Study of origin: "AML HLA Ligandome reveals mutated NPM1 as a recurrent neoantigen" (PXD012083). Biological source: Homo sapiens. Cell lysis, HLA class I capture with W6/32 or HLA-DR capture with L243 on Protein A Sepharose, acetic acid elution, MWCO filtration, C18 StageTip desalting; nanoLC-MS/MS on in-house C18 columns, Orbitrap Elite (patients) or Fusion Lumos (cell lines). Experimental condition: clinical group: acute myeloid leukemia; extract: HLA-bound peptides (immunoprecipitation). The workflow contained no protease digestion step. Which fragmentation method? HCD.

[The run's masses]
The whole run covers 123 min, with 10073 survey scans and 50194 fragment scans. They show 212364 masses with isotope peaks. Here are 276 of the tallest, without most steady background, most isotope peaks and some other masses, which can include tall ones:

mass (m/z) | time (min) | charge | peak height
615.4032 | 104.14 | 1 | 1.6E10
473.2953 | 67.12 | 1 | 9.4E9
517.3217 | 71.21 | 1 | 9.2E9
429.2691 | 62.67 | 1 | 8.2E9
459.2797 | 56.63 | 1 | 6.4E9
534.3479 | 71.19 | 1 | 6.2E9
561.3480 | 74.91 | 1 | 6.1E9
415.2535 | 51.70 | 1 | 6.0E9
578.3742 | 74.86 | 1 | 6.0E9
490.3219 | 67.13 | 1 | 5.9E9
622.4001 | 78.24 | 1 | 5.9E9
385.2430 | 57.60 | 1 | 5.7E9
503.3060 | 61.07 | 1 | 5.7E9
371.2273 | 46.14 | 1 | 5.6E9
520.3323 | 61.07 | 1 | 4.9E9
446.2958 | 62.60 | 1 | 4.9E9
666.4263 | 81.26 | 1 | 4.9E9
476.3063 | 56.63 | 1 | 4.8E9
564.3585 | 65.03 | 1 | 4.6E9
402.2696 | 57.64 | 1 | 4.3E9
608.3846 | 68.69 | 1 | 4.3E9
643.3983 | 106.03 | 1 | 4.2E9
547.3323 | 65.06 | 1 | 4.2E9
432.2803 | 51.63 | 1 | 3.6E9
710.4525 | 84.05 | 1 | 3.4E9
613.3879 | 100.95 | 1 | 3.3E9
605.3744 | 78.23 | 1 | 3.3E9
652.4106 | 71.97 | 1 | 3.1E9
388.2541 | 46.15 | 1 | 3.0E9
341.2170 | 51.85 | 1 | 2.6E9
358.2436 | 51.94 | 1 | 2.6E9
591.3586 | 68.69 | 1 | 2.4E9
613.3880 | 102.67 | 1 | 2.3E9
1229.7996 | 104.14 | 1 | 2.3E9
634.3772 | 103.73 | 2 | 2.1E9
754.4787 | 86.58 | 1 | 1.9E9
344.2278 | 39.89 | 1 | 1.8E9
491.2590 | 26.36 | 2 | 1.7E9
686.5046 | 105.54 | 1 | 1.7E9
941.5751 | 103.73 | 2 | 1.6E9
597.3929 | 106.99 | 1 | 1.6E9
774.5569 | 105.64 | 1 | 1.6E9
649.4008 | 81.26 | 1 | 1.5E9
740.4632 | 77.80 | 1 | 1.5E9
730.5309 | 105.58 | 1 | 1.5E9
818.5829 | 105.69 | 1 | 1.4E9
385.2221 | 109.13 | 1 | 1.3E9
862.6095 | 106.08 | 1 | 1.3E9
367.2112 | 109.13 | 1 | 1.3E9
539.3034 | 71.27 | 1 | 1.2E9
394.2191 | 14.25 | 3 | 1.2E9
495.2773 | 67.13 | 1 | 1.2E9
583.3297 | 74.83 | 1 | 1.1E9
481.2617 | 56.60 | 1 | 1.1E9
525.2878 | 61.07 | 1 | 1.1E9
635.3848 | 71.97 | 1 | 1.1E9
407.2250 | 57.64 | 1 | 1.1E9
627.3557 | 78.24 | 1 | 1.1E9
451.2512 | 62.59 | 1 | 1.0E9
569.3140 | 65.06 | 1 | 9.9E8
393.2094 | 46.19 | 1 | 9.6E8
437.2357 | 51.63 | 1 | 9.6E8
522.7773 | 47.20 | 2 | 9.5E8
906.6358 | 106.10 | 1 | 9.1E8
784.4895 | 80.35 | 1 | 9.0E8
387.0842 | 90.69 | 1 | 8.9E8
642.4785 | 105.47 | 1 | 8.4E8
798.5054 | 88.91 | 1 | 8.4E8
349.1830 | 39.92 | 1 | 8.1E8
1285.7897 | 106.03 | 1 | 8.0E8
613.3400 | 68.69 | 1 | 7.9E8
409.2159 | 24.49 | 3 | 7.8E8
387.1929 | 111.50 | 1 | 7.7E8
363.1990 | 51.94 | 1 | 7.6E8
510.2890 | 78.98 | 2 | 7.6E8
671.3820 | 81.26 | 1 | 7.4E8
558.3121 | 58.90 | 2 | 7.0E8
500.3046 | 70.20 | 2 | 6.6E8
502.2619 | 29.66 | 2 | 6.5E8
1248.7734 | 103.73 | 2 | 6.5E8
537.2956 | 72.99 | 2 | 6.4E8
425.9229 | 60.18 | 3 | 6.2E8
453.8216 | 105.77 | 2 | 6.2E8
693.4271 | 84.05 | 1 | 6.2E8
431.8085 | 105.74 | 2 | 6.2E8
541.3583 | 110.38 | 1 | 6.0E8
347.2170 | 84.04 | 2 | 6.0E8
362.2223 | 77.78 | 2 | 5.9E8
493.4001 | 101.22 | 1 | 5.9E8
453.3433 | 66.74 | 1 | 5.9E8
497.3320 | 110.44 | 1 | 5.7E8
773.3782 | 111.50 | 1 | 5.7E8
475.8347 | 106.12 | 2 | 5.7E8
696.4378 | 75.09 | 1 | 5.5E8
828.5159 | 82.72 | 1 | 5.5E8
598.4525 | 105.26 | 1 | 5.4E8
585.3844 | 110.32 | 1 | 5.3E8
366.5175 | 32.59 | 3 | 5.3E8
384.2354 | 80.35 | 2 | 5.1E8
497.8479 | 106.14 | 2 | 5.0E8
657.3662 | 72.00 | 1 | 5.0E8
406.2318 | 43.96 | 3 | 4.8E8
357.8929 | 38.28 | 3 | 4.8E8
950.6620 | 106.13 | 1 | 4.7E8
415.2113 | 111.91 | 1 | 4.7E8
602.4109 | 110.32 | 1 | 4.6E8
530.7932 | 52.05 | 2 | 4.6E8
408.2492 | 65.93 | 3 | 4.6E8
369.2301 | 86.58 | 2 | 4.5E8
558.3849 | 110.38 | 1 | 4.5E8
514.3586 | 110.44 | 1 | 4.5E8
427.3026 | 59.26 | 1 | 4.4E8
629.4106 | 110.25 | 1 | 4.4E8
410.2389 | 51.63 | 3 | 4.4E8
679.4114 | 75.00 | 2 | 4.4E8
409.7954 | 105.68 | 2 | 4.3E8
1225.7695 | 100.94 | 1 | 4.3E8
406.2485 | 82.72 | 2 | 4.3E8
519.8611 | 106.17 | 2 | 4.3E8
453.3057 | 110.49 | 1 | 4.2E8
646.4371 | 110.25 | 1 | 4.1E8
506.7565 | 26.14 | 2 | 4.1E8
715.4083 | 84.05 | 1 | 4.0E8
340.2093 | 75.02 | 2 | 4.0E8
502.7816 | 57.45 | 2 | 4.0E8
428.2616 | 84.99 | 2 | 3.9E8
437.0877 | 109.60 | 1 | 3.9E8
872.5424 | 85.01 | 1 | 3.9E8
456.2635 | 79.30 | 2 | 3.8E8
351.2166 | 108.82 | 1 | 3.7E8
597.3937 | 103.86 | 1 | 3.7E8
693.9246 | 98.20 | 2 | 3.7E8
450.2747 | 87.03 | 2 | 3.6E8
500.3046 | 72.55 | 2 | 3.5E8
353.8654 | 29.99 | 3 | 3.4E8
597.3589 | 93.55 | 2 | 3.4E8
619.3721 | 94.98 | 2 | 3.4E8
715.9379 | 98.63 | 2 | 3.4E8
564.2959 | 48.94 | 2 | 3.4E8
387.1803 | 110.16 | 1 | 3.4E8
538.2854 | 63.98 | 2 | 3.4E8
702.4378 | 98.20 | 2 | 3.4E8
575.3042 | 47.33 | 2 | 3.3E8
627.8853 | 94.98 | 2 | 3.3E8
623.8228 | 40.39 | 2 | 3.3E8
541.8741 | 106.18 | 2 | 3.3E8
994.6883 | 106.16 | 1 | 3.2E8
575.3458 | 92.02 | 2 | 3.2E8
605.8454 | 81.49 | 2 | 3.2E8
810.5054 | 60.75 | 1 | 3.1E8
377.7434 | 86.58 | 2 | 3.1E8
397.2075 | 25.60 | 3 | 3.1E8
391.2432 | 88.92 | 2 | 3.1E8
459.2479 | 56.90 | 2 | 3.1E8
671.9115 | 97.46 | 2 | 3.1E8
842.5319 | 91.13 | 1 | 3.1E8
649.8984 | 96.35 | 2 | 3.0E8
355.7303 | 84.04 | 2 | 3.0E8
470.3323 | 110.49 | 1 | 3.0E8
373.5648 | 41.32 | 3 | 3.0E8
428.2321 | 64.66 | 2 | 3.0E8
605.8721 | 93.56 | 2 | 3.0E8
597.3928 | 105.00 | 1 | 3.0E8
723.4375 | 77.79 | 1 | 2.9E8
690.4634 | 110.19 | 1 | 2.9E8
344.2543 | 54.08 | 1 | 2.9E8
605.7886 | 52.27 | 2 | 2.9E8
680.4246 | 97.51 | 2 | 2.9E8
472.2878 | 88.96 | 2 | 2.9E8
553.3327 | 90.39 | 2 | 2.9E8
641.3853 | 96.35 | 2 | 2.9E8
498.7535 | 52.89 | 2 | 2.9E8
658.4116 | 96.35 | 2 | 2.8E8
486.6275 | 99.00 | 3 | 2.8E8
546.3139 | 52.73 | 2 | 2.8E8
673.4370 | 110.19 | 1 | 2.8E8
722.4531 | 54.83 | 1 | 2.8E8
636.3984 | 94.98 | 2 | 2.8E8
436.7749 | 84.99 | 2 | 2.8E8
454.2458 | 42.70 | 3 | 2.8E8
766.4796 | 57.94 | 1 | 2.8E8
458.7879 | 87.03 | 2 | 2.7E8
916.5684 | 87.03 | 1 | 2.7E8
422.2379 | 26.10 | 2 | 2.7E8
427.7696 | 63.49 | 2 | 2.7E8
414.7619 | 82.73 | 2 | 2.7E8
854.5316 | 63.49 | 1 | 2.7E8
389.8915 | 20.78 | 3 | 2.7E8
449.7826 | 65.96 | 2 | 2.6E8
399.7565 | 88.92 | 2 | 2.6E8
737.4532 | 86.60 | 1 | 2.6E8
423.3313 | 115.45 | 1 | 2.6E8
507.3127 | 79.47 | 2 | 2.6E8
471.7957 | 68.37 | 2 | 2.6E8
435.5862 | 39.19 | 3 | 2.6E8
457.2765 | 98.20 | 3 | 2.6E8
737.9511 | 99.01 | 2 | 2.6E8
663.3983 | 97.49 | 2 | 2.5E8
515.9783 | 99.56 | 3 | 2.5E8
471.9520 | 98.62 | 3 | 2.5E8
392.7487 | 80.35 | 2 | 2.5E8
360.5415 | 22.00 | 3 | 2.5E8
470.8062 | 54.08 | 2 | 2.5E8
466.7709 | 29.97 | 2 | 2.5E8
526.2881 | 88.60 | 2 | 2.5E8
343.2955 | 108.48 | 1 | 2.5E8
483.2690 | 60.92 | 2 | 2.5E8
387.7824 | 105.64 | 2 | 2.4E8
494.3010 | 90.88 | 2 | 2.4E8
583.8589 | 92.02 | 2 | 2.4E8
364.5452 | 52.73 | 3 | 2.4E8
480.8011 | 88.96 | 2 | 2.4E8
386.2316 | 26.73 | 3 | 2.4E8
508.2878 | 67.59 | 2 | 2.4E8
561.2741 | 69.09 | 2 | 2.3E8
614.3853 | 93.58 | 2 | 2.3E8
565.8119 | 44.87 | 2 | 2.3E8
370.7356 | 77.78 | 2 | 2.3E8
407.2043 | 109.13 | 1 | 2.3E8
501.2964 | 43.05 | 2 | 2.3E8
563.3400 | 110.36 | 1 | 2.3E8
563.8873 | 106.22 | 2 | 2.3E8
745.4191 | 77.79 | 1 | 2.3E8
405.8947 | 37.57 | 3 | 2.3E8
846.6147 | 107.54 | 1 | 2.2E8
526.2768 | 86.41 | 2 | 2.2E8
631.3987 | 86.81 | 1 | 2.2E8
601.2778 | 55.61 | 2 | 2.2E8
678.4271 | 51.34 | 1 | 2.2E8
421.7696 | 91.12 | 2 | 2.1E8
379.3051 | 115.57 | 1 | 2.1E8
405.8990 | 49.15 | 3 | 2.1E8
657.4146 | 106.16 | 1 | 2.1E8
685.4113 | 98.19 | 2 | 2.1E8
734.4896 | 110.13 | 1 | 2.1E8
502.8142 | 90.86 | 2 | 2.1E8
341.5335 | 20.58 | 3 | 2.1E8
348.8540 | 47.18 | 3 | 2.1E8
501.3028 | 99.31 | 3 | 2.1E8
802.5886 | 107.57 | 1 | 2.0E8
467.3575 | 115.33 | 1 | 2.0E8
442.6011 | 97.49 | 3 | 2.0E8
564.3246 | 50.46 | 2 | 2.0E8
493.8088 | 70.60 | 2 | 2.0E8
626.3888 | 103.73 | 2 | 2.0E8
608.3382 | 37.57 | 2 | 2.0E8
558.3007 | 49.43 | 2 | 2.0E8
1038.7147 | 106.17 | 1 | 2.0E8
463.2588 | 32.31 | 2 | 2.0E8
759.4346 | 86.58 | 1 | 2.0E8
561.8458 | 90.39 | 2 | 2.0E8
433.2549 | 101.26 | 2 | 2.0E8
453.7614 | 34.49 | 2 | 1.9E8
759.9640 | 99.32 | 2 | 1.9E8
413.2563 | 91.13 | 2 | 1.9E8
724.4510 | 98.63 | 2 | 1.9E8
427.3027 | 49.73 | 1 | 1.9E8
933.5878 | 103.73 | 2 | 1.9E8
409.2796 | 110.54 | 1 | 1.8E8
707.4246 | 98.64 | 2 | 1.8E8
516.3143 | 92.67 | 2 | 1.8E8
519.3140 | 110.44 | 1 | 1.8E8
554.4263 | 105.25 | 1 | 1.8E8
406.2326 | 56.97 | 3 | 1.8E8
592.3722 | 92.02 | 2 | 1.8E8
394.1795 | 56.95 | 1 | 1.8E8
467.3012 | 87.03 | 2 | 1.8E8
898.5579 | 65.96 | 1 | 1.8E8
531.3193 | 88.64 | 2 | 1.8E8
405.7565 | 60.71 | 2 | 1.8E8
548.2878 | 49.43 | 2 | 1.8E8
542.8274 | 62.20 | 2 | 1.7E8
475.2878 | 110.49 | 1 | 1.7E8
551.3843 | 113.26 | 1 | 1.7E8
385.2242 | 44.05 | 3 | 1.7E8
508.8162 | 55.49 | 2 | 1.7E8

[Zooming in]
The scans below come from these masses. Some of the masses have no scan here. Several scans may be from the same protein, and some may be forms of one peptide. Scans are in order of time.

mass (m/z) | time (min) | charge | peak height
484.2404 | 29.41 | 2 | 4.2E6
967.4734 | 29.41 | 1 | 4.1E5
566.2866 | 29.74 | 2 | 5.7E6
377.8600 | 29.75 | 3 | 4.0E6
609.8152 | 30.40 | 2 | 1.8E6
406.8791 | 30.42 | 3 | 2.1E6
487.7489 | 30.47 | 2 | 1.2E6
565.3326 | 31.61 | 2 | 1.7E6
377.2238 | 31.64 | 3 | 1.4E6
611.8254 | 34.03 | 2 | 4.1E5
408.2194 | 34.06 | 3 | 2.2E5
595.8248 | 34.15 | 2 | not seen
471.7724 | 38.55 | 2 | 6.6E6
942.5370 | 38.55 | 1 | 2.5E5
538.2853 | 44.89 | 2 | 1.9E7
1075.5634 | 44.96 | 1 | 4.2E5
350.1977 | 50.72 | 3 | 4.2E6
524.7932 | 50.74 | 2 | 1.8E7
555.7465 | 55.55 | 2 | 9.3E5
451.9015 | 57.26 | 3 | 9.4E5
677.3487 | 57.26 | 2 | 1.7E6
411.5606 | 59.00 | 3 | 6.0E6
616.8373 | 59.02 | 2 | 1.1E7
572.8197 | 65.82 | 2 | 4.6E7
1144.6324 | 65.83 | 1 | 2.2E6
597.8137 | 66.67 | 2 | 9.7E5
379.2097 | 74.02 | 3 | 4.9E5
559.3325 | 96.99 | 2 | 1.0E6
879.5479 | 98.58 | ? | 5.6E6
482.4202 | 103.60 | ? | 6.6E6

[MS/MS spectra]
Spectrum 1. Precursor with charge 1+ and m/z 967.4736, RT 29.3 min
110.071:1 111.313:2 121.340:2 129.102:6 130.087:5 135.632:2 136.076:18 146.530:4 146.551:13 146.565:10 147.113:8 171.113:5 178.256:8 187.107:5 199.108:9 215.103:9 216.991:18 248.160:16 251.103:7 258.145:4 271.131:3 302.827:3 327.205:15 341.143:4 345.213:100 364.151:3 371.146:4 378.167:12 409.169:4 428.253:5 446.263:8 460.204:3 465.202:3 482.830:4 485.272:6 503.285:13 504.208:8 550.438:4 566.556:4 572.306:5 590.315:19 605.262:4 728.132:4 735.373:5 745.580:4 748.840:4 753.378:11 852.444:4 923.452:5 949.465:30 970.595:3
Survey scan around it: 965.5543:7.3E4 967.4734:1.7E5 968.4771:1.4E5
Sequence: DVYSGTPTK (almost certain, 99%)
Explained peaks: 147.113 is y1 | 248.160 is y2 | 345.213 is y3 | 446.263 is y4 | 503.285 is y5 | 590.315 is y6 | 753.378 is y7 | 852.444 is y8 | 215.103 is b2 | 378.167 is b3 | 465.202 is b4 | 129.102 is y1-H2O | 327.205 is y3-H2O | 428.253 is y4-H2O | 485.272 is y5-H2O | 572.306 is y6-H2O | 735.373 is y7-H2O | 504.208 is b5-H2O | 605.262 is b6-H2O | 187.107 is a2 | 949.465 is precursor-H2O | 171.113 is int. TP-CO | 199.108 is int. TP | 251.103 is int. YS | 409.169 is int. YSGT | 136.076 is imm Y

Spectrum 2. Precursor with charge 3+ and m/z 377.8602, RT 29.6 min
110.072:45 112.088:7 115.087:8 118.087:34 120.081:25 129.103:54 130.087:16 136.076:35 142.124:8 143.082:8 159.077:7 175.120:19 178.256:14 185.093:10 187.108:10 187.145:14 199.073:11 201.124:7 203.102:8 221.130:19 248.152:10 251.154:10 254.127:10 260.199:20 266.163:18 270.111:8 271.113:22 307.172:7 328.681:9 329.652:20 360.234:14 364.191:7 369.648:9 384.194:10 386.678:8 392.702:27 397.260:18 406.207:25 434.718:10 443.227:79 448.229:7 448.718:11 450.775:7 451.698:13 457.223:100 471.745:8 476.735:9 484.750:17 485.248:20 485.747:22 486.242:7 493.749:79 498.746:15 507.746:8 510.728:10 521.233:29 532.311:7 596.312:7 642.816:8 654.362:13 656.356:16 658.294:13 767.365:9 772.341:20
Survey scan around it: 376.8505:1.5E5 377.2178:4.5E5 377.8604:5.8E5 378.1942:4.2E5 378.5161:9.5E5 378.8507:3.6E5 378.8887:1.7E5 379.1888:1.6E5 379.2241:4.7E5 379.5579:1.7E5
Sequence: NRWRNGETV (almost certain, 98%)
Explained peaks: 118.087 is y1 | 307.172 is b4++ | 364.191 is b5++ | 392.702 is b6++ | 507.746 is b8++ | 201.124 is y2-H2O | 254.127 is b2-NH3 | 596.312 is b4-NH3 | 767.365 is b6-NH3 | 384.194 is b6-NH3++ | 498.746 is b8-H2O++ | 112.088 is imm R-NH3

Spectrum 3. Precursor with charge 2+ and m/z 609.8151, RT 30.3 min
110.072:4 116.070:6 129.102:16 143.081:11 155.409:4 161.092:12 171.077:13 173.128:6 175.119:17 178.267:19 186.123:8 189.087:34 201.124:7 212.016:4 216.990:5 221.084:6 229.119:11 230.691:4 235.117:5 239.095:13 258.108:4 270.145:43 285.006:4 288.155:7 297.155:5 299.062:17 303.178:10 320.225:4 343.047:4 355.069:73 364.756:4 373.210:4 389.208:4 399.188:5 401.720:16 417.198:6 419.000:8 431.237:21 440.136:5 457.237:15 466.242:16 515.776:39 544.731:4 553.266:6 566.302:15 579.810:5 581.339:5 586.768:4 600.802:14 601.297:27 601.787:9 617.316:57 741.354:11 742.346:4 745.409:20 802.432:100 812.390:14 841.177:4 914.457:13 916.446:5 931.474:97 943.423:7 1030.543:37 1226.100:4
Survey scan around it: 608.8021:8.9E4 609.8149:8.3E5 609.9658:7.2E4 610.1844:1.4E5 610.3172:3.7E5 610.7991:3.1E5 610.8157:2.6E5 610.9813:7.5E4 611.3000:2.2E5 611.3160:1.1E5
Sequence: STVEGKWQQR (almost certain, 99%)
Explained peaks: 175.119 is y1 | 303.178 is y2 | 431.237 is y3 | 617.316 is y4 | 745.409 is y5 | 373.210 is y5++ | 802.432 is y6 | 401.720 is y6++ | 931.474 is y7 | 466.242 is y7++ | 1030.543 is y8 | 515.776 is y8++ | 566.302 is y9++ | 189.087 is b2 | 288.155 is b3 | 417.198 is b4 | 916.446 is b8 | 457.237 is y7-H2O++ | 171.077 is b2-H2O | 270.145 is b3-H2O | 399.188 is b4-H2O | 161.092 is a2 | 601.297 is precursor-NH3++ | 173.128 is int. TV-CO | 186.123 is int. GK | 201.124 is int. TV | 229.119 is int. VE

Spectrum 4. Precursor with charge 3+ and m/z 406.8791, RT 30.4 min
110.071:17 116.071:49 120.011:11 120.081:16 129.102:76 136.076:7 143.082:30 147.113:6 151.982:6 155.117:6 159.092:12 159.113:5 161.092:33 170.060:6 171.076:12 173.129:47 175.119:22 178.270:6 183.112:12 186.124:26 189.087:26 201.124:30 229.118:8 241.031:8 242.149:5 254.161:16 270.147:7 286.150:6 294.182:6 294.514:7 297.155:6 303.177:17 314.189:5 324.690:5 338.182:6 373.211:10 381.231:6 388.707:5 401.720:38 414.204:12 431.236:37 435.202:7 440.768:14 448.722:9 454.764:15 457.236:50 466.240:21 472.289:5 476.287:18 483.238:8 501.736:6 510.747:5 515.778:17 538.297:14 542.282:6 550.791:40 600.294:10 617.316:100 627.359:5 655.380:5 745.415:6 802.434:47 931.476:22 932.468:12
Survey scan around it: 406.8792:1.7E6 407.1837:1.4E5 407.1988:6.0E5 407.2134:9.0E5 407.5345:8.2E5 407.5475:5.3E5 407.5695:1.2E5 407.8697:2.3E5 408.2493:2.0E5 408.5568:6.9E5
Same neutral mass as scan 3, in a different charge state and at about the same time. The peaks in common include that scan's y4, y5, y5++, y6, y6++, y7, y7++ and y8++.
Sequence: STVEGKWQQR (almost certain, 99%)
Explained peaks: 175.119 is y1 | 303.177 is y2 | 431.236 is y3 | 617.316 is y4 | 745.415 is y5 | 373.211 is y5++ | 802.434 is y6 | 401.720 is y6++ | 931.476 is y7 | 466.240 is y7++ | 515.778 is y8++ | 189.087 is b2 | 286.150 is y2-NH3 | 600.294 is y4-NH3 | 457.236 is y7-H2O++ | 171.076 is b2-H2O | 270.147 is b3-H2O | 161.092 is a2 | 173.129 is int. TV-CO | 183.112 is int. TV-H2O | 186.124 is int. GK | 201.124 is int. TV | 229.118 is int. VE | 159.092 is imm W

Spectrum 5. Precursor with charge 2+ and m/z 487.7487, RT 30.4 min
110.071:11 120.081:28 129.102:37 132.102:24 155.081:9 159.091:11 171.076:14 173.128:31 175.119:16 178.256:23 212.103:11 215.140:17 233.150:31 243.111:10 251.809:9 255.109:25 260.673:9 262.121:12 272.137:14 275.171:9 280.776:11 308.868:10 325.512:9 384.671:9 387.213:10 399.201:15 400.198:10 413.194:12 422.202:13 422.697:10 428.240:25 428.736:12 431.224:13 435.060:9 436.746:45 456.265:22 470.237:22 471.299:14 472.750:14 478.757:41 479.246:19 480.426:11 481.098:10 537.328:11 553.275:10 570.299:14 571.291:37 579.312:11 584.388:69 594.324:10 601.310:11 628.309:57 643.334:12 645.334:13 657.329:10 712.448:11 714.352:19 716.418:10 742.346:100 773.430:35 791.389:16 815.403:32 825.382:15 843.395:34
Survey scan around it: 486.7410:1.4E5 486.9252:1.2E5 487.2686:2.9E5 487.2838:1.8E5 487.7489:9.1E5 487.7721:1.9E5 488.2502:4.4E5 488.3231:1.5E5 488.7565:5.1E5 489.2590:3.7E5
Sequence: DRPTTGNTL (almost certain, 99%)
Explained peaks: 132.102 is y1 | 233.150 is y2 | 272.137 is b2 | 470.237 is b4 | 571.291 is b5 | 628.309 is b6 | 742.346 is b7 | 843.395 is b8 | 422.202 is b8++ | 215.140 is y2-H2O | 255.109 is b2-NH3 | 553.275 is b5-H2O | 825.382 is b8-H2O | 413.194 is b8-H2O++ | 714.352 is a7 | 815.403 is a8

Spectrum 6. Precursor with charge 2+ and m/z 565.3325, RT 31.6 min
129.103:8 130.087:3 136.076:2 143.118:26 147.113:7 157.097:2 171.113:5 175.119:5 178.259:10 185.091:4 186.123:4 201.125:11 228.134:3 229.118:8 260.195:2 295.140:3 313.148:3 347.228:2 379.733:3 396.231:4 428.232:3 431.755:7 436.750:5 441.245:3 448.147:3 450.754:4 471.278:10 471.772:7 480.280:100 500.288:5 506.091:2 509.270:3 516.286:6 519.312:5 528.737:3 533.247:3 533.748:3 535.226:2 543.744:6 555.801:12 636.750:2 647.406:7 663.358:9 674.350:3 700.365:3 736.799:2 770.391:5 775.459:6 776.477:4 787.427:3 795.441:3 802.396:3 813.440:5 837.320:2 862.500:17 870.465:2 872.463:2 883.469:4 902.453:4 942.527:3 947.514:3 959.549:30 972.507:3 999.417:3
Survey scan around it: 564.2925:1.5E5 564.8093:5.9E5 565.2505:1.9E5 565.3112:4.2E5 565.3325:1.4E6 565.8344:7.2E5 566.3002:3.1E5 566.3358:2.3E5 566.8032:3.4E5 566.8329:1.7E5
Sequence: GLPSQKTASLK (almost certain, 99%)
Explained peaks: 147.113 is y1 | 260.195 is y2 | 347.228 is y3 | 519.312 is y5 | 647.406 is y6 | 775.459 is y7 | 862.500 is y8 | 431.755 is y8++ | 959.549 is y9 | 480.280 is y9++ | 171.113 is b2 | 870.465 is b9 | 129.103 is y1-H2O | 130.087 is y1-NH3 | 942.527 is y9-NH3 | 471.278 is y9-H2O++ | 471.772 is y9-NH3++ | 143.118 is a2 | 157.097 is int. PS-CO | 185.091 is int. PS | 201.125 is int. SL | 295.140 is int. PSQ-H2O | 313.148 is int. PSQ | 441.245 is int. PSQK

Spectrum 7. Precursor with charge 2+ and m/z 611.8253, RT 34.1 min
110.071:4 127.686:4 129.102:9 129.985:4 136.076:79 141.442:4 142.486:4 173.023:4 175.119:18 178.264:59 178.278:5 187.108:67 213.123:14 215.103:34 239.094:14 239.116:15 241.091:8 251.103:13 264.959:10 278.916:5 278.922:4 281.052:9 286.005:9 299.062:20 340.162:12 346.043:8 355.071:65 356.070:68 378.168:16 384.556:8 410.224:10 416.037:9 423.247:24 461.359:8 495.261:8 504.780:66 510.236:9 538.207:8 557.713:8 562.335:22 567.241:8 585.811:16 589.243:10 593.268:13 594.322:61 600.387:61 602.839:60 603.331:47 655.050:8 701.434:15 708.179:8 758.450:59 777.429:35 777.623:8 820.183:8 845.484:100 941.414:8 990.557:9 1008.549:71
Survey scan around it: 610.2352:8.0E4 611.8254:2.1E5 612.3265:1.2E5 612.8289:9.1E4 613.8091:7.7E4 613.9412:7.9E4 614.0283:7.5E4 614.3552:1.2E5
Compared with scan 1, this peptide measures about 255.17 Da heavier. Recurring here: that scan's b2 and b3. Shifted by that mass: scan 1's y3 to 600.387 (y5 here), y4 to 701.434 (y6 here), y5 to 758.450 (y7 here), y6 to 845.484 (y8 here), y7 to 1008.549 (y9 here).
Sequence: DVYSGTPTKVR (almost certain, 99%)
Explained peaks: 175.119 is y1 | 600.387 is y5 | 701.434 is y6 | 758.450 is y7 | 845.484 is y8 | 423.247 is y8++ | 1008.549 is y9 | 504.780 is y9++ | 215.103 is b2 | 378.168 is b3 | 187.108 is a2 | 251.103 is int. YS | 136.076 is imm Y

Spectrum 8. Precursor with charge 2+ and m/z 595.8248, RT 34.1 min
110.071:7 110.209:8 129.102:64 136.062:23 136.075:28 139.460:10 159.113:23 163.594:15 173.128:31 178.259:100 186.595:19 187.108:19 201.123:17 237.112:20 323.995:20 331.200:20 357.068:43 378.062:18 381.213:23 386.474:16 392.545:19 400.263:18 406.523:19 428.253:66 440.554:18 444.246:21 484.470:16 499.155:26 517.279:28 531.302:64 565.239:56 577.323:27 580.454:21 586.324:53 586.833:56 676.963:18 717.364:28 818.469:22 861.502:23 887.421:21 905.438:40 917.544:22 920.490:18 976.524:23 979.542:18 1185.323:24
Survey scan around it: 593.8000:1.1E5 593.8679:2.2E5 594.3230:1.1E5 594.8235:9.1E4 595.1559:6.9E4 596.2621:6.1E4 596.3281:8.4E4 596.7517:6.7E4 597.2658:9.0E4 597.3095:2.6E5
Sequence: no confident match

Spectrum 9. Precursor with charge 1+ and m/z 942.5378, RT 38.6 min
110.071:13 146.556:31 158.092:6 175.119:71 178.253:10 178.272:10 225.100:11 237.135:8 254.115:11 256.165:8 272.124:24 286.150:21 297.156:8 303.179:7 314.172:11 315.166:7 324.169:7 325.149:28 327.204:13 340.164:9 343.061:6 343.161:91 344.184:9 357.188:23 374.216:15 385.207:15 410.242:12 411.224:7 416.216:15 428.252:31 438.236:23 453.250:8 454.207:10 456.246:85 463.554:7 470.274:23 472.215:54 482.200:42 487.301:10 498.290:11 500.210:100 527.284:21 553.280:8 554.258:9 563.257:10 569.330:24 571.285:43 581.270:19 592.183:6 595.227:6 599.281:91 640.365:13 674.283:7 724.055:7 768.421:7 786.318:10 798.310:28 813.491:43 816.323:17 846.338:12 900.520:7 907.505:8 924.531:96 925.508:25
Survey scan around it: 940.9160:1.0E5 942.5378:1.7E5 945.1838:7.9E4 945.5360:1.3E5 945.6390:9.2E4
Sequence: EAAAIIAQR (almost certain, 99%)
Explained peaks: 175.119 is y1 | 303.179 is y2 | 374.216 is y3 | 487.301 is y4 | 813.491 is y8 | 272.124 is b3 | 343.161 is b4 | 456.246 is b5 | 569.330 is b6 | 640.365 is b7 | 768.421 is b8 | 470.274 is y4-NH3 | 325.149 is b4-H2O | 438.236 is b5-H2O | 315.166 is a4 | 428.252 is a5 | 924.531 is precursor-H2O | 925.508 is precursor-NH3 | 256.165 is int. AAI | 327.204 is int. AAAI

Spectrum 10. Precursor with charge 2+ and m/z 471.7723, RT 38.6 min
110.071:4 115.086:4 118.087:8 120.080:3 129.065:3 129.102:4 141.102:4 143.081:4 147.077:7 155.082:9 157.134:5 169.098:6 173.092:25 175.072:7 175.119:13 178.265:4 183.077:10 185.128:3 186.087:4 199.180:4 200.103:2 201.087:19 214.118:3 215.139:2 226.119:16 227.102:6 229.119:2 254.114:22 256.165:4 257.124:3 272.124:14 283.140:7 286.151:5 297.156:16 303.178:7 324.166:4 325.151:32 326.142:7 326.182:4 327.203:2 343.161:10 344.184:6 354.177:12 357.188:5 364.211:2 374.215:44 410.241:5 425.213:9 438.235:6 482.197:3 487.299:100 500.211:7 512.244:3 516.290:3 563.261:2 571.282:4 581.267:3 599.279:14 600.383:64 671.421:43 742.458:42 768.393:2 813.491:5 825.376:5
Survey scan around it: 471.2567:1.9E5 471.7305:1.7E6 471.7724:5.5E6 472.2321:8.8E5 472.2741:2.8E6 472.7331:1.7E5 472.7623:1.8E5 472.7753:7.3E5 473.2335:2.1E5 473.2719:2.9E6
Same neutral mass as scan 9, in a different charge state and at about the same time. The peaks in common include scan 9's b3, b4, y1, y2, y3, y4 and y8.
Sequence: EAAAIIAQR (almost certain, 99%)
Explained peaks: 175.119 is y1 | 303.178 is y2 | 374.215 is y3 | 487.299 is y4 | 600.383 is y5 | 671.421 is y6 | 742.458 is y7 | 813.491 is y8 | 201.087 is b2 | 272.124 is b3 | 343.161 is b4 | 286.151 is y2-NH3 | 357.188 is y3-NH3 | 183.077 is b2-H2O | 254.114 is b3-H2O | 325.151 is b4-H2O | 438.235 is b5-H2O | 173.092 is a2 | 115.086 is int. AA-CO | 143.081 is int. AA | 157.134 is int. AI-CO | 185.128 is int. AI | 200.103 is int. AQ | 214.118 is int. AAA | 256.165 is int. AAI | 327.203 is int. AAAI

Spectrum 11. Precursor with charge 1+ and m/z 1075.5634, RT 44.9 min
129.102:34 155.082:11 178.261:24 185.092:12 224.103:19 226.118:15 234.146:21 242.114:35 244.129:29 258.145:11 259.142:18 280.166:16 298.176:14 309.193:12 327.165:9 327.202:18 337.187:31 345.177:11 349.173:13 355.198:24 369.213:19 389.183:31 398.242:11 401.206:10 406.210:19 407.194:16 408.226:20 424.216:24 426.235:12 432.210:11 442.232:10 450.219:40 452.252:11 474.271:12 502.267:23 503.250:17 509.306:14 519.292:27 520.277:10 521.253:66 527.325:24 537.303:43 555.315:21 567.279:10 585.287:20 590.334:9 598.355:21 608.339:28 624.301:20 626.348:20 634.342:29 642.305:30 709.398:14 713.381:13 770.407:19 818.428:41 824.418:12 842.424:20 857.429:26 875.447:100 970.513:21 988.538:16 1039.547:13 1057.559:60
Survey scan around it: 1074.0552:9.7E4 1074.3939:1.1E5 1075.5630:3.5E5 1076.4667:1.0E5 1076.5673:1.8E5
Sequence: SLGPSLATDKS (almost certain, 99%)
Explained peaks: 234.146 is y2 | 349.173 is y3 | 450.219 is y4 | 521.253 is y5 | 634.342 is y6 | 818.428 is y8 | 875.447 is y9 | 988.538 is y10 | 258.145 is b3 | 355.198 is b4 | 442.232 is b5 | 555.315 is b6 | 626.348 is b7 | 842.424 is b9 | 970.513 is b10 | 432.210 is y4-H2O | 503.250 is y5-H2O | 857.429 is y9-H2O | 424.216 is b5-H2O | 537.303 is b6-H2O | 608.339 is b7-H2O | 709.398 is b8-H2O | 824.418 is b9-H2O | 327.202 is a4 | 598.355 is a7 | 1057.559 is precursor-H2O | 155.082 is int. GP | 185.092 is int. PS | 224.103 is int. GPS-H2O | 242.114 is int. GPS | 244.129 is int. DK | 280.166 is int. PSL-H2O | 298.176 is int. PSL | 327.165 is int. TDK-H2O | 345.177 is int. TDK | 369.213 is int. PSLA | 401.206 is int. LATD | 585.287 is int. PSLATD

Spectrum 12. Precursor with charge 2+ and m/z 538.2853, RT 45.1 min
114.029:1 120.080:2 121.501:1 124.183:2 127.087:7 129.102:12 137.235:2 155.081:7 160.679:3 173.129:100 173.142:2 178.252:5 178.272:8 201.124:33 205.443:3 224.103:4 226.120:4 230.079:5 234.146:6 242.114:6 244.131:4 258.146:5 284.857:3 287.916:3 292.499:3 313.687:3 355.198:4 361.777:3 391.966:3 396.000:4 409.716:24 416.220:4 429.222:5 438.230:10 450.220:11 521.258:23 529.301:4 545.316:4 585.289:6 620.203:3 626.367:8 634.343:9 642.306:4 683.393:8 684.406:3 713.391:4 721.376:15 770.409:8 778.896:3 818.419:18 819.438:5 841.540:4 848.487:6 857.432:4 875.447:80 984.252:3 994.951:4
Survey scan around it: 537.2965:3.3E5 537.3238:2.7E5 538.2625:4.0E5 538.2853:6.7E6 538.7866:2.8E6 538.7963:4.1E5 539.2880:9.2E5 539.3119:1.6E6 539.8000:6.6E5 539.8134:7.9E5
The same neutral mass as scan 11, at another charge and at about the same time. Recurring here: that scan's b3, b4, y2, y4, y5, y6, y8 and y9.
Sequence: SLGPSLATDKS (almost certain, 99%)
Explained peaks: 234.146 is y2 | 450.220 is y4 | 521.258 is y5 | 634.343 is y6 | 721.376 is y7 | 818.419 is y8 | 409.716 is y8++ | 875.447 is y9 | 438.230 is y9++ | 201.124 is b2 | 258.146 is b3 | 355.198 is b4 | 857.432 is y9-H2O | 429.222 is y9-H2O++ | 173.129 is a2 | 127.087 is int. GP-CO | 155.081 is int. GP | 224.103 is int. GPS-H2O | 242.114 is int. GPS | 244.131 is int. DK | 585.289 is int. PSLATD

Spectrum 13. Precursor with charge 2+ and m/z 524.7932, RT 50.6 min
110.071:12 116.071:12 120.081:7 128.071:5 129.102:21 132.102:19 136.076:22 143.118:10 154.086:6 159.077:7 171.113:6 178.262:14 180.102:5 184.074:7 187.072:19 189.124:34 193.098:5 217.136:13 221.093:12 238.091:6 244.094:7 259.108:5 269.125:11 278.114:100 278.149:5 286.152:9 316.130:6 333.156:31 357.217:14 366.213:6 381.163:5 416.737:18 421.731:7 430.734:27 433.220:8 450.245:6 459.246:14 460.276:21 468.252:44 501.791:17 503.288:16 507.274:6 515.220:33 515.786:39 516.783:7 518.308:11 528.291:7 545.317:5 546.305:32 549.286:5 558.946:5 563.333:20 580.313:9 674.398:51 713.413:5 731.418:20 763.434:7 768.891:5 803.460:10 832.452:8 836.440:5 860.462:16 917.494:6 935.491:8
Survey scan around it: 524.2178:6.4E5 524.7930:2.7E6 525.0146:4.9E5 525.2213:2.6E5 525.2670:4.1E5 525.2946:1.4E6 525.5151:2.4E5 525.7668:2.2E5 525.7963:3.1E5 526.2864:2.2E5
Sequence: ERFLKGEGL (almost certain, 99%)
Explained peaks: 132.102 is y1 | 189.124 is y2 | 503.288 is y5 | 763.434 is y7 | 460.276 is y8++ | 286.152 is b2 | 433.220 is b3 | 546.305 is b4 | 674.398 is b5 | 731.418 is b6 | 366.213 is b6++ | 860.462 is b7 | 430.734 is b7++ | 917.494 is b8 | 459.246 is b8++ | 171.113 is y2-H2O | 269.125 is b2-NH3 | 528.291 is b4-H2O | 713.413 is b6-H2O | 421.731 is b7-H2O++ | 450.245 is b8-H2O++ | 518.308 is a4 | 515.786 is precursor-H2O++ | 244.094 is int. GEG | 120.081 is imm F

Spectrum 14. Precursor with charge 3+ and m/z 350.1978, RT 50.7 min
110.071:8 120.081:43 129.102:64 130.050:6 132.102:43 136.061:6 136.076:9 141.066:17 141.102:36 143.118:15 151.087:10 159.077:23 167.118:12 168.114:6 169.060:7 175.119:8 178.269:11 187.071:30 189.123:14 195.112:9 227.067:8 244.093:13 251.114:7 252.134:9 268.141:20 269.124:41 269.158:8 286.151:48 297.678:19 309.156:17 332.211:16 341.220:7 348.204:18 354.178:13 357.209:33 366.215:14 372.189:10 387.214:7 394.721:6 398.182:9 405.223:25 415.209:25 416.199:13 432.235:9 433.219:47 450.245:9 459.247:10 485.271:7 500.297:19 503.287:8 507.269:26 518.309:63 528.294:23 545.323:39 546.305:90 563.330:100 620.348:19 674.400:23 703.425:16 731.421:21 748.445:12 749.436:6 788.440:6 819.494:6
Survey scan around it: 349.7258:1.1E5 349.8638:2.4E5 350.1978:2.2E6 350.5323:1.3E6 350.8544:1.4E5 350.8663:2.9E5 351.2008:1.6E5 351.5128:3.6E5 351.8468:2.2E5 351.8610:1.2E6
The same neutral mass as scan 13, in a different charge state and at about the same time. Shared peaks include that scan's b4, b5, b6, b6++, b8++, y1, y2 and y5.
Sequence: ERFLKGEGL (almost certain, 99%)
Explained peaks: 132.102 is y1 | 189.123 is y2 | 503.287 is y5 | 286.151 is b2 | 433.219 is b3 | 546.305 is b4 | 674.400 is b5 | 731.421 is b6 | 366.215 is b6++ | 459.247 is b8++ | 485.271 is y5-H2O | 268.141 is b2-H2O | 269.124 is b2-NH3 | 415.209 is b3-H2O | 528.294 is b4-H2O | 357.209 is b6-H2O++ | 450.245 is b8-H2O++ | 405.223 is a3 | 518.309 is a4 | 703.425 is a6 | 159.077 is int. GE-CO | 169.060 is int. GE-H2O | 187.071 is int. GE | 244.093 is int. GEG | 372.189 is int. KGEG | 120.081 is imm F

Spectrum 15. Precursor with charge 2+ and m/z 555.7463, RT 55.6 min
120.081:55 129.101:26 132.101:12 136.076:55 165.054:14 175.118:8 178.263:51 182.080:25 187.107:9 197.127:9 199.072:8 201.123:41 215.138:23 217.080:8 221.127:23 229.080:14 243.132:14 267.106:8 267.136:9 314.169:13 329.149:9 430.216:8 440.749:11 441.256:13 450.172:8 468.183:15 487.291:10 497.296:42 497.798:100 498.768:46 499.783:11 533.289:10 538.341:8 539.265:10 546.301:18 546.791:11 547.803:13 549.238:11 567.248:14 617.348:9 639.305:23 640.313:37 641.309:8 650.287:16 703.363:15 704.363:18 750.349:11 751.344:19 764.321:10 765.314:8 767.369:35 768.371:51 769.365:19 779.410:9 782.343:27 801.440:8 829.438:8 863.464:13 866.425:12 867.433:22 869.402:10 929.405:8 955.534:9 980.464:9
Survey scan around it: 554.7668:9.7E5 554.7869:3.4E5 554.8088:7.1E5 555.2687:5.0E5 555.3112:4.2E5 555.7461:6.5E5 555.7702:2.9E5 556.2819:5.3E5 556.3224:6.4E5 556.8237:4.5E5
Sequence: HENSVTNFY (almost certain, 99%)
Explained peaks: 182.080 is y1 | 329.149 is y2 | 267.106 is b2 | 468.183 is b4 | 567.248 is b5 | 782.343 is b7 | 929.405 is b8 | 450.172 is b4-H2O | 549.238 is b5-H2O | 650.287 is b6-H2O | 764.321 is b7-H2O | 765.314 is b7-NH3 | 120.081 is imm F | 136.076 is imm Y

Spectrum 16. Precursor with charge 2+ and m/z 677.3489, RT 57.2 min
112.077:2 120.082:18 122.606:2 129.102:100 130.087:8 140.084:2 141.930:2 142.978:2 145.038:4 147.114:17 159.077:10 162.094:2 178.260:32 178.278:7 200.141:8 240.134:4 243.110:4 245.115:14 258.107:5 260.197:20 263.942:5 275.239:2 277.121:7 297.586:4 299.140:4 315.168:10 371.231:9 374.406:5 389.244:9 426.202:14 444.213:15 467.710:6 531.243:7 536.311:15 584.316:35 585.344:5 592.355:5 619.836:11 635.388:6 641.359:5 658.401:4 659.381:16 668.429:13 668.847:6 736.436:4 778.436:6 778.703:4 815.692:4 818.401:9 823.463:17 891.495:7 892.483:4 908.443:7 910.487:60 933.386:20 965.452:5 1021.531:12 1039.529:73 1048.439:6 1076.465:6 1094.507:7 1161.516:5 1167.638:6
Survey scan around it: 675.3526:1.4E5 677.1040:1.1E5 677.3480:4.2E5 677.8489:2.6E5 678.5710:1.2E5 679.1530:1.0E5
Sequence: DAKESSTVFELK (almost certain, 99%)
Explained peaks: 147.114 is y1 | 260.197 is y2 | 389.244 is y3 | 536.311 is y4 | 635.388 is y5 | 736.436 is y6 | 823.463 is y7 | 910.487 is y8 | 1039.529 is y9 | 1167.638 is y10 | 584.316 is y10++ | 619.836 is y11++ | 315.168 is b3 | 444.213 is b4 | 531.243 is b5 | 818.401 is b8 | 965.452 is b9 | 1094.507 is b10 | 129.102 is y1-H2O | 130.087 is y1-NH3 | 371.231 is y3-H2O | 892.483 is y8-H2O | 1021.531 is y9-H2O | 426.202 is b4-H2O | 159.077 is a2 | 668.847 is precursor-NH3++ | 200.141 is int. AK | 277.121 is int. FE | 120.082 is imm F

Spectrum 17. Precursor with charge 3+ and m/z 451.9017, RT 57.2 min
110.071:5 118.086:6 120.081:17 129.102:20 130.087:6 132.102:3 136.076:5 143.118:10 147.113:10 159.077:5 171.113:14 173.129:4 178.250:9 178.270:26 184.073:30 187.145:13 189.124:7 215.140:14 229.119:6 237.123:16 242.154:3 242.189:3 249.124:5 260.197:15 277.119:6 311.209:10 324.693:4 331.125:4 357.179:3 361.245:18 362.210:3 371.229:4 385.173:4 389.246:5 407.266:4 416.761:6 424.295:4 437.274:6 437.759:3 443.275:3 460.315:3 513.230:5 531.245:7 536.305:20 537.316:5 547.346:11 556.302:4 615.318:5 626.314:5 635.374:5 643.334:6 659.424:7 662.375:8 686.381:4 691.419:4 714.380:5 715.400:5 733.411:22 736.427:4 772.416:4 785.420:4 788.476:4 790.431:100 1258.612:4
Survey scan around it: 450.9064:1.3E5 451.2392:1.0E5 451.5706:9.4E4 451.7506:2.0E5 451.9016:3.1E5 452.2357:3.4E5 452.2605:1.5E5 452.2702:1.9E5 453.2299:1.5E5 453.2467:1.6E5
The same neutral mass as scan 16, in a different charge state and at about the same time. Shared peaks include that scan's b5, y1, y2, y3, y4, y5 and y6.
Sequence: DAKESSTVFELK (almost certain, 99%)
Explained peaks: 147.113 is y1 | 260.197 is y2 | 389.246 is y3 | 536.305 is y4 | 635.374 is y5 | 736.427 is y6 | 531.245 is b5 | 129.102 is y1-H2O | 130.087 is y1-NH3 | 242.189 is y2-H2O | 371.229 is y3-H2O | 513.230 is b5-H2O | 159.077 is a2 | 120.081 is imm F

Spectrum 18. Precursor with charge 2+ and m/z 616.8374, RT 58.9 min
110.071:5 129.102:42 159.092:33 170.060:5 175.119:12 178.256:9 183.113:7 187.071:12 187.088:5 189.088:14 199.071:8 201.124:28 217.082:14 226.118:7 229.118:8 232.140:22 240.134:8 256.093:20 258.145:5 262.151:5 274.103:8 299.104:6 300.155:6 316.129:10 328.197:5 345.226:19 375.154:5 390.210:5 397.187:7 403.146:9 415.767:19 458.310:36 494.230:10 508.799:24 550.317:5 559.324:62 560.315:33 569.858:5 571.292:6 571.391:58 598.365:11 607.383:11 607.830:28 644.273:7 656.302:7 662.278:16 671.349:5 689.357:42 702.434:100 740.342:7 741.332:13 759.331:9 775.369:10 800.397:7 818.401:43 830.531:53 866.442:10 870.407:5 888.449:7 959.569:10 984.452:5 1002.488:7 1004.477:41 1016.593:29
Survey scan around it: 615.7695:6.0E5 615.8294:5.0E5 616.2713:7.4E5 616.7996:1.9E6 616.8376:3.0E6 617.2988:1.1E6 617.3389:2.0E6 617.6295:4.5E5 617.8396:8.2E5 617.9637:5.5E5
Sequence: DTGEKMILIGR (almost certain, 99%)
Explained peaks: 175.119 is y1 | 232.140 is y2 | 345.226 is y3 | 458.310 is y4 | 571.391 is y5 | 702.434 is y6 | 830.531 is y7 | 415.767 is y7++ | 959.569 is y8 | 1016.593 is y9 | 508.799 is y9++ | 559.324 is y10++ | 217.082 is b2 | 274.103 is b3 | 403.146 is b4 | 662.278 is b6 | 775.369 is b7 | 888.449 is b8 | 328.197 is y3-NH3 | 550.317 is y10-H2O++ | 199.071 is b2-H2O | 256.093 is b3-H2O | 644.273 is b6-H2O | 189.088 is a2 | 375.154 is a4 | 607.830 is precursor-H2O++ | 187.071 is int. GE | 240.134 is int. EK-H2O | 258.145 is int. EK

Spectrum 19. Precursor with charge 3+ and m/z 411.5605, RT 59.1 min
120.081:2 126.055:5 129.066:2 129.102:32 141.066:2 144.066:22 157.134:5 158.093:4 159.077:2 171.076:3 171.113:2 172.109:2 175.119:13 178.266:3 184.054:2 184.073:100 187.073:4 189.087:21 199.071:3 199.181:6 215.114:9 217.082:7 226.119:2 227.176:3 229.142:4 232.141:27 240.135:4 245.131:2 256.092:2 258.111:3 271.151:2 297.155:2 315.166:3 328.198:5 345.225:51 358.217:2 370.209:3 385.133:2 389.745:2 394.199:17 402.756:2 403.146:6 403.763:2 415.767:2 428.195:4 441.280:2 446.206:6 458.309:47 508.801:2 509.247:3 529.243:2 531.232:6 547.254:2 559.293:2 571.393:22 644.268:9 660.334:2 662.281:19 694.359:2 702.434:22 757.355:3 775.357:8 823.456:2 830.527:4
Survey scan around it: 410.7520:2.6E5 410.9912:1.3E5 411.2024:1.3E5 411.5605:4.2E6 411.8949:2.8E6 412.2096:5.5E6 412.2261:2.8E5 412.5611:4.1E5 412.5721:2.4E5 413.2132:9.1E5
The same neutral mass as scan 18, at another charge and at about the same time. The peaks in common include scan 18's y2, y3, y4, y5, y6, y7, y7++ and y9++.
Sequence: DTGEKMILIGR (almost certain, 99%)
Explained peaks: 175.119 is y1 | 232.141 is y2 | 345.225 is y3 | 458.309 is y4 | 571.393 is y5 | 702.434 is y6 | 830.527 is y7 | 415.767 is y7++ | 508.801 is y9++ | 217.082 is b2 | 403.146 is b4 | 662.281 is b6 | 158.093 is y1-NH3 | 215.114 is y2-NH3 | 328.198 is y3-NH3 | 441.280 is y4-NH3 | 199.071 is b2-H2O | 256.092 is b3-H2O | 385.133 is b4-H2O | 644.268 is b6-H2O | 757.355 is b7-H2O | 189.087 is a2 | 141.066 is int. TG-H2O | 159.077 is int. TG | 171.113 is int. IG | 187.073 is int. GE | 199.181 is int. IL-CO | 227.176 is int. IL | 245.131 is int. MI | 297.155 is int. GEK-H2O | 315.166 is int. GEK | 358.217 is int. MIL | 446.206 is int. GEKM

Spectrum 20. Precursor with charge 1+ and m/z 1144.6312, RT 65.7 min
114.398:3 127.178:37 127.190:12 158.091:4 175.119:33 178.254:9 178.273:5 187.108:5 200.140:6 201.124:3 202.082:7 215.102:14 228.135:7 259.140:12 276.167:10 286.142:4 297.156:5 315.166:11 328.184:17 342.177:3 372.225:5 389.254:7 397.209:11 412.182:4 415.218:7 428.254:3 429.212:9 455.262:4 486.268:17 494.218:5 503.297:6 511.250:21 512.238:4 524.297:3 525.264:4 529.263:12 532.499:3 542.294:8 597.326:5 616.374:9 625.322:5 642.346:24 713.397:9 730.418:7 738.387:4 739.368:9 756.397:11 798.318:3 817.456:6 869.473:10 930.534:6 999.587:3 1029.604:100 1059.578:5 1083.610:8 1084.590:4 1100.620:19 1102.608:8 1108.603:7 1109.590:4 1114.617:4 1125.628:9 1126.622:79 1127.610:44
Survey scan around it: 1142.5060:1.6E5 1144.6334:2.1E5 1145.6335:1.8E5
Sequence: DVISNINITR (almost certain, 99%)
Explained peaks: 175.119 is y1 | 276.167 is y2 | 389.254 is y3 | 503.297 is y4 | 616.374 is y5 | 730.418 is y6 | 817.456 is y7 | 930.534 is y8 | 1029.604 is y9 | 215.102 is b2 | 328.184 is b3 | 415.218 is b4 | 529.263 is b5 | 642.346 is b6 | 756.397 is b7 | 869.473 is b8 | 713.397 is y6-NH3 | 511.250 is b5-H2O | 512.238 is b5-NH3 | 625.322 is b6-NH3 | 738.387 is b7-H2O | 739.368 is b7-NH3 | 187.108 is a2 | 1126.622 is precursor-H2O | 1127.610 is precursor-NH3 | 200.140 is int. NI-CO | 201.124 is int. IS | 202.082 is int. SN | 228.135 is int. NI | 297.156 is int. ISN-H2O | 315.166 is int. ISN | 342.177 is int. NIN | 428.254 is int. ISNI | 429.212 is int. SNIN | 455.262 is int. NINI

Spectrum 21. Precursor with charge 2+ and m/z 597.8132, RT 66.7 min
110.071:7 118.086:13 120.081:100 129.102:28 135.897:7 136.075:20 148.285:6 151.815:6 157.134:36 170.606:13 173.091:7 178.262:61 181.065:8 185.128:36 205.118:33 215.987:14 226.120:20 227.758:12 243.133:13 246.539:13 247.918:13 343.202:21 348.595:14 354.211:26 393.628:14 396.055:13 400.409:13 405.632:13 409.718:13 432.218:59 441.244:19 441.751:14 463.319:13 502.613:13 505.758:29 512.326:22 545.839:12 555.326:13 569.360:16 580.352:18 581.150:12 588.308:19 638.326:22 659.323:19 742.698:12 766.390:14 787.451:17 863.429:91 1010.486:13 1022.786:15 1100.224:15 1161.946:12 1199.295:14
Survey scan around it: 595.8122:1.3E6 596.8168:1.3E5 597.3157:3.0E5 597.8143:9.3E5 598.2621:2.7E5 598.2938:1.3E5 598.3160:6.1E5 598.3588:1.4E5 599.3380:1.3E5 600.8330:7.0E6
Sequence: ALFPQKSSMSV (almost certain, 99%)
Explained peaks: 118.086 is y1 | 205.118 is y2 | 638.326 is y6 | 766.390 is y7 | 863.429 is y8 | 432.218 is y8++ | 1010.486 is y9 | 505.758 is y9++ | 185.128 is b2 | 343.202 is b6++ | 157.134 is a2 | 226.120 is int. PQ | 354.211 is int. PQK | 441.244 is int. PQKS | 120.081 is imm F

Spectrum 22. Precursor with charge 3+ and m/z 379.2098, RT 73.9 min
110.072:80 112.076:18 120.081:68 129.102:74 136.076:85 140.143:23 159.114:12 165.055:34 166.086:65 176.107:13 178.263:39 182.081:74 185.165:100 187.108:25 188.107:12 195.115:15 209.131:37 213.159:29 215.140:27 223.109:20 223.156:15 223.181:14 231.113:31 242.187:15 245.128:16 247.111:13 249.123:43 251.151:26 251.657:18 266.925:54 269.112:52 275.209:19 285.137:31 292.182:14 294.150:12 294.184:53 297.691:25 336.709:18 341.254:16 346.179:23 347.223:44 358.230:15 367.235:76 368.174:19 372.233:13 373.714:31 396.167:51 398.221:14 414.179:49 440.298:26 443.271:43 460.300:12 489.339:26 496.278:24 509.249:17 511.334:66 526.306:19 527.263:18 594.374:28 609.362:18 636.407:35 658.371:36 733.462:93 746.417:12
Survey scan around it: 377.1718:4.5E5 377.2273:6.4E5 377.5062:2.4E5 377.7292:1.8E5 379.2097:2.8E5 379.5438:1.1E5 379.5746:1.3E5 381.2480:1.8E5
Sequence: LEFHIKVSY (almost certain, 99%)
Explained peaks: 182.081 is y1 | 269.112 is y2 | 496.278 is y4 | 609.362 is y5 | 746.417 is y6 | 373.714 is y6++ | 527.263 is b4 | 509.249 is b4-H2O | 215.140 is a2 | 341.254 is int. IKV | 396.167 is int. EFH-H2O | 398.221 is int. FHI | 414.179 is int. EFH | 110.072 is imm H | 120.081 is imm F | 136.076 is imm Y

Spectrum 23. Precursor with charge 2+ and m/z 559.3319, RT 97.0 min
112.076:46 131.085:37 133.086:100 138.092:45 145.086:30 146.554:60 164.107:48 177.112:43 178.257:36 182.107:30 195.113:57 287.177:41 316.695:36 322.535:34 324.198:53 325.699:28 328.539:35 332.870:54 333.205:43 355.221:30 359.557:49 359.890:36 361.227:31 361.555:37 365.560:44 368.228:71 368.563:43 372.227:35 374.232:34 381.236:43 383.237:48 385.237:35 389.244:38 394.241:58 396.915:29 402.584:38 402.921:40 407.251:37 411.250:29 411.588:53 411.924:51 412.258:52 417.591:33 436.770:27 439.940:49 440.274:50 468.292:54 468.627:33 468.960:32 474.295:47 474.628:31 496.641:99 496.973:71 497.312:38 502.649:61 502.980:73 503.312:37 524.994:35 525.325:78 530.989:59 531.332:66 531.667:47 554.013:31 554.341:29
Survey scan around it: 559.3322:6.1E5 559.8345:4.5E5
Sequence: no reliable match

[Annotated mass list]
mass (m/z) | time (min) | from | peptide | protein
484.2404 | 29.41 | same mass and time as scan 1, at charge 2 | DVYSGTPTK | SLBP
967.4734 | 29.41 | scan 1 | DVYSGTPTK | SLBP
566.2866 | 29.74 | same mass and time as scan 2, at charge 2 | NRWRNGETV | KIF5B
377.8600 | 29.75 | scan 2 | NRWRNGETV | KIF5B
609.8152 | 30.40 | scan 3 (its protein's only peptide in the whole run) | STVEGKWQQR | UIMC1 (rests on one peptide)
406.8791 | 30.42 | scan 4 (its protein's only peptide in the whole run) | STVEGKWQQR | UIMC1 (rests on one peptide)
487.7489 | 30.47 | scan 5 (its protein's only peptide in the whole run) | DRPTTGNTL | MICU1 (rests on one peptide)
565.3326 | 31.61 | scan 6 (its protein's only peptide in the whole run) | GLPSQKTASLK | RRP1B (rests on one peptide)
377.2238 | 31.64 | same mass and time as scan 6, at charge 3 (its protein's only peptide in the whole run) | GLPSQKTASLK | RRP1B (rests on one peptide)
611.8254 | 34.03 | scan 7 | DVYSGTPTKVR | SLBP
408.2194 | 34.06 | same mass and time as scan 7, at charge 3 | DVYSGTPTKVR | SLBP
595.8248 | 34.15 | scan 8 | no label | -
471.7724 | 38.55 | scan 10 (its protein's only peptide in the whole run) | EAAAIIAQR | DBN1 (rests on one peptide)
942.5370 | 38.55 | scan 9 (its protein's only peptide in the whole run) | EAAAIIAQR | DBN1 (rests on one peptide)
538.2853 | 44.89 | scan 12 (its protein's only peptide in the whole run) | SLGPSLATDKS | TMX1 (rests on one peptide)
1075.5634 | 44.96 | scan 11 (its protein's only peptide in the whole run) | SLGPSLATDKS | TMX1 (rests on one peptide)
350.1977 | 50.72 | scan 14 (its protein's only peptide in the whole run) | ERFLKGEGL | CTNNBL1 (rests on one peptide)
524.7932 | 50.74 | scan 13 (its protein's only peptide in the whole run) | ERFLKGEGL | CTNNBL1 (rests on one peptide)
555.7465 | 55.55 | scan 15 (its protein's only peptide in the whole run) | HENSVTNFY | NSD3 (rests on one peptide)
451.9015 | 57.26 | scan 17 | DAKESSTVFELK | ELOB
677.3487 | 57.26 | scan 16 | DAKESSTVFELK | ELOB
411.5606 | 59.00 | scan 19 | DTGEKMILIGR | SFXN1
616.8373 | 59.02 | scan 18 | DTGEKMILIGR | SFXN1
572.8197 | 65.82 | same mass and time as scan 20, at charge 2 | DVISNINITR | EIF2B5
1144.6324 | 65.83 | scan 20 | DVISNINITR | EIF2B5
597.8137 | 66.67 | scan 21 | ALFPQKSSMSV | SFXN1
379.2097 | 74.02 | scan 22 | LEFHIKVSY | KIF5B (or a close relative)
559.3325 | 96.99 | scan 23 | no label | -
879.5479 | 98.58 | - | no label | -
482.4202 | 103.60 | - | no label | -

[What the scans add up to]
- Scans 1 and 7: 2 peptides of Histone RNA hairpin-binding protein (SLBP, Q14493). These scans cover residues 233-243 of its 270 residues.
- Scans 2 and 22: 2 peptides of Kinesin-1 heavy chain (KIF5B, P33176). These scans cover residues 126-134 and 366-374 of its 963 residues. 1 of the peptides could also come from a close relative.
- Scans 18, 19 and 21: 2 peptides of Sideroflexin-1 (SFXN1, Q9H9B4). These scans cover residues 82-92 and 285-295 of its 322 residues.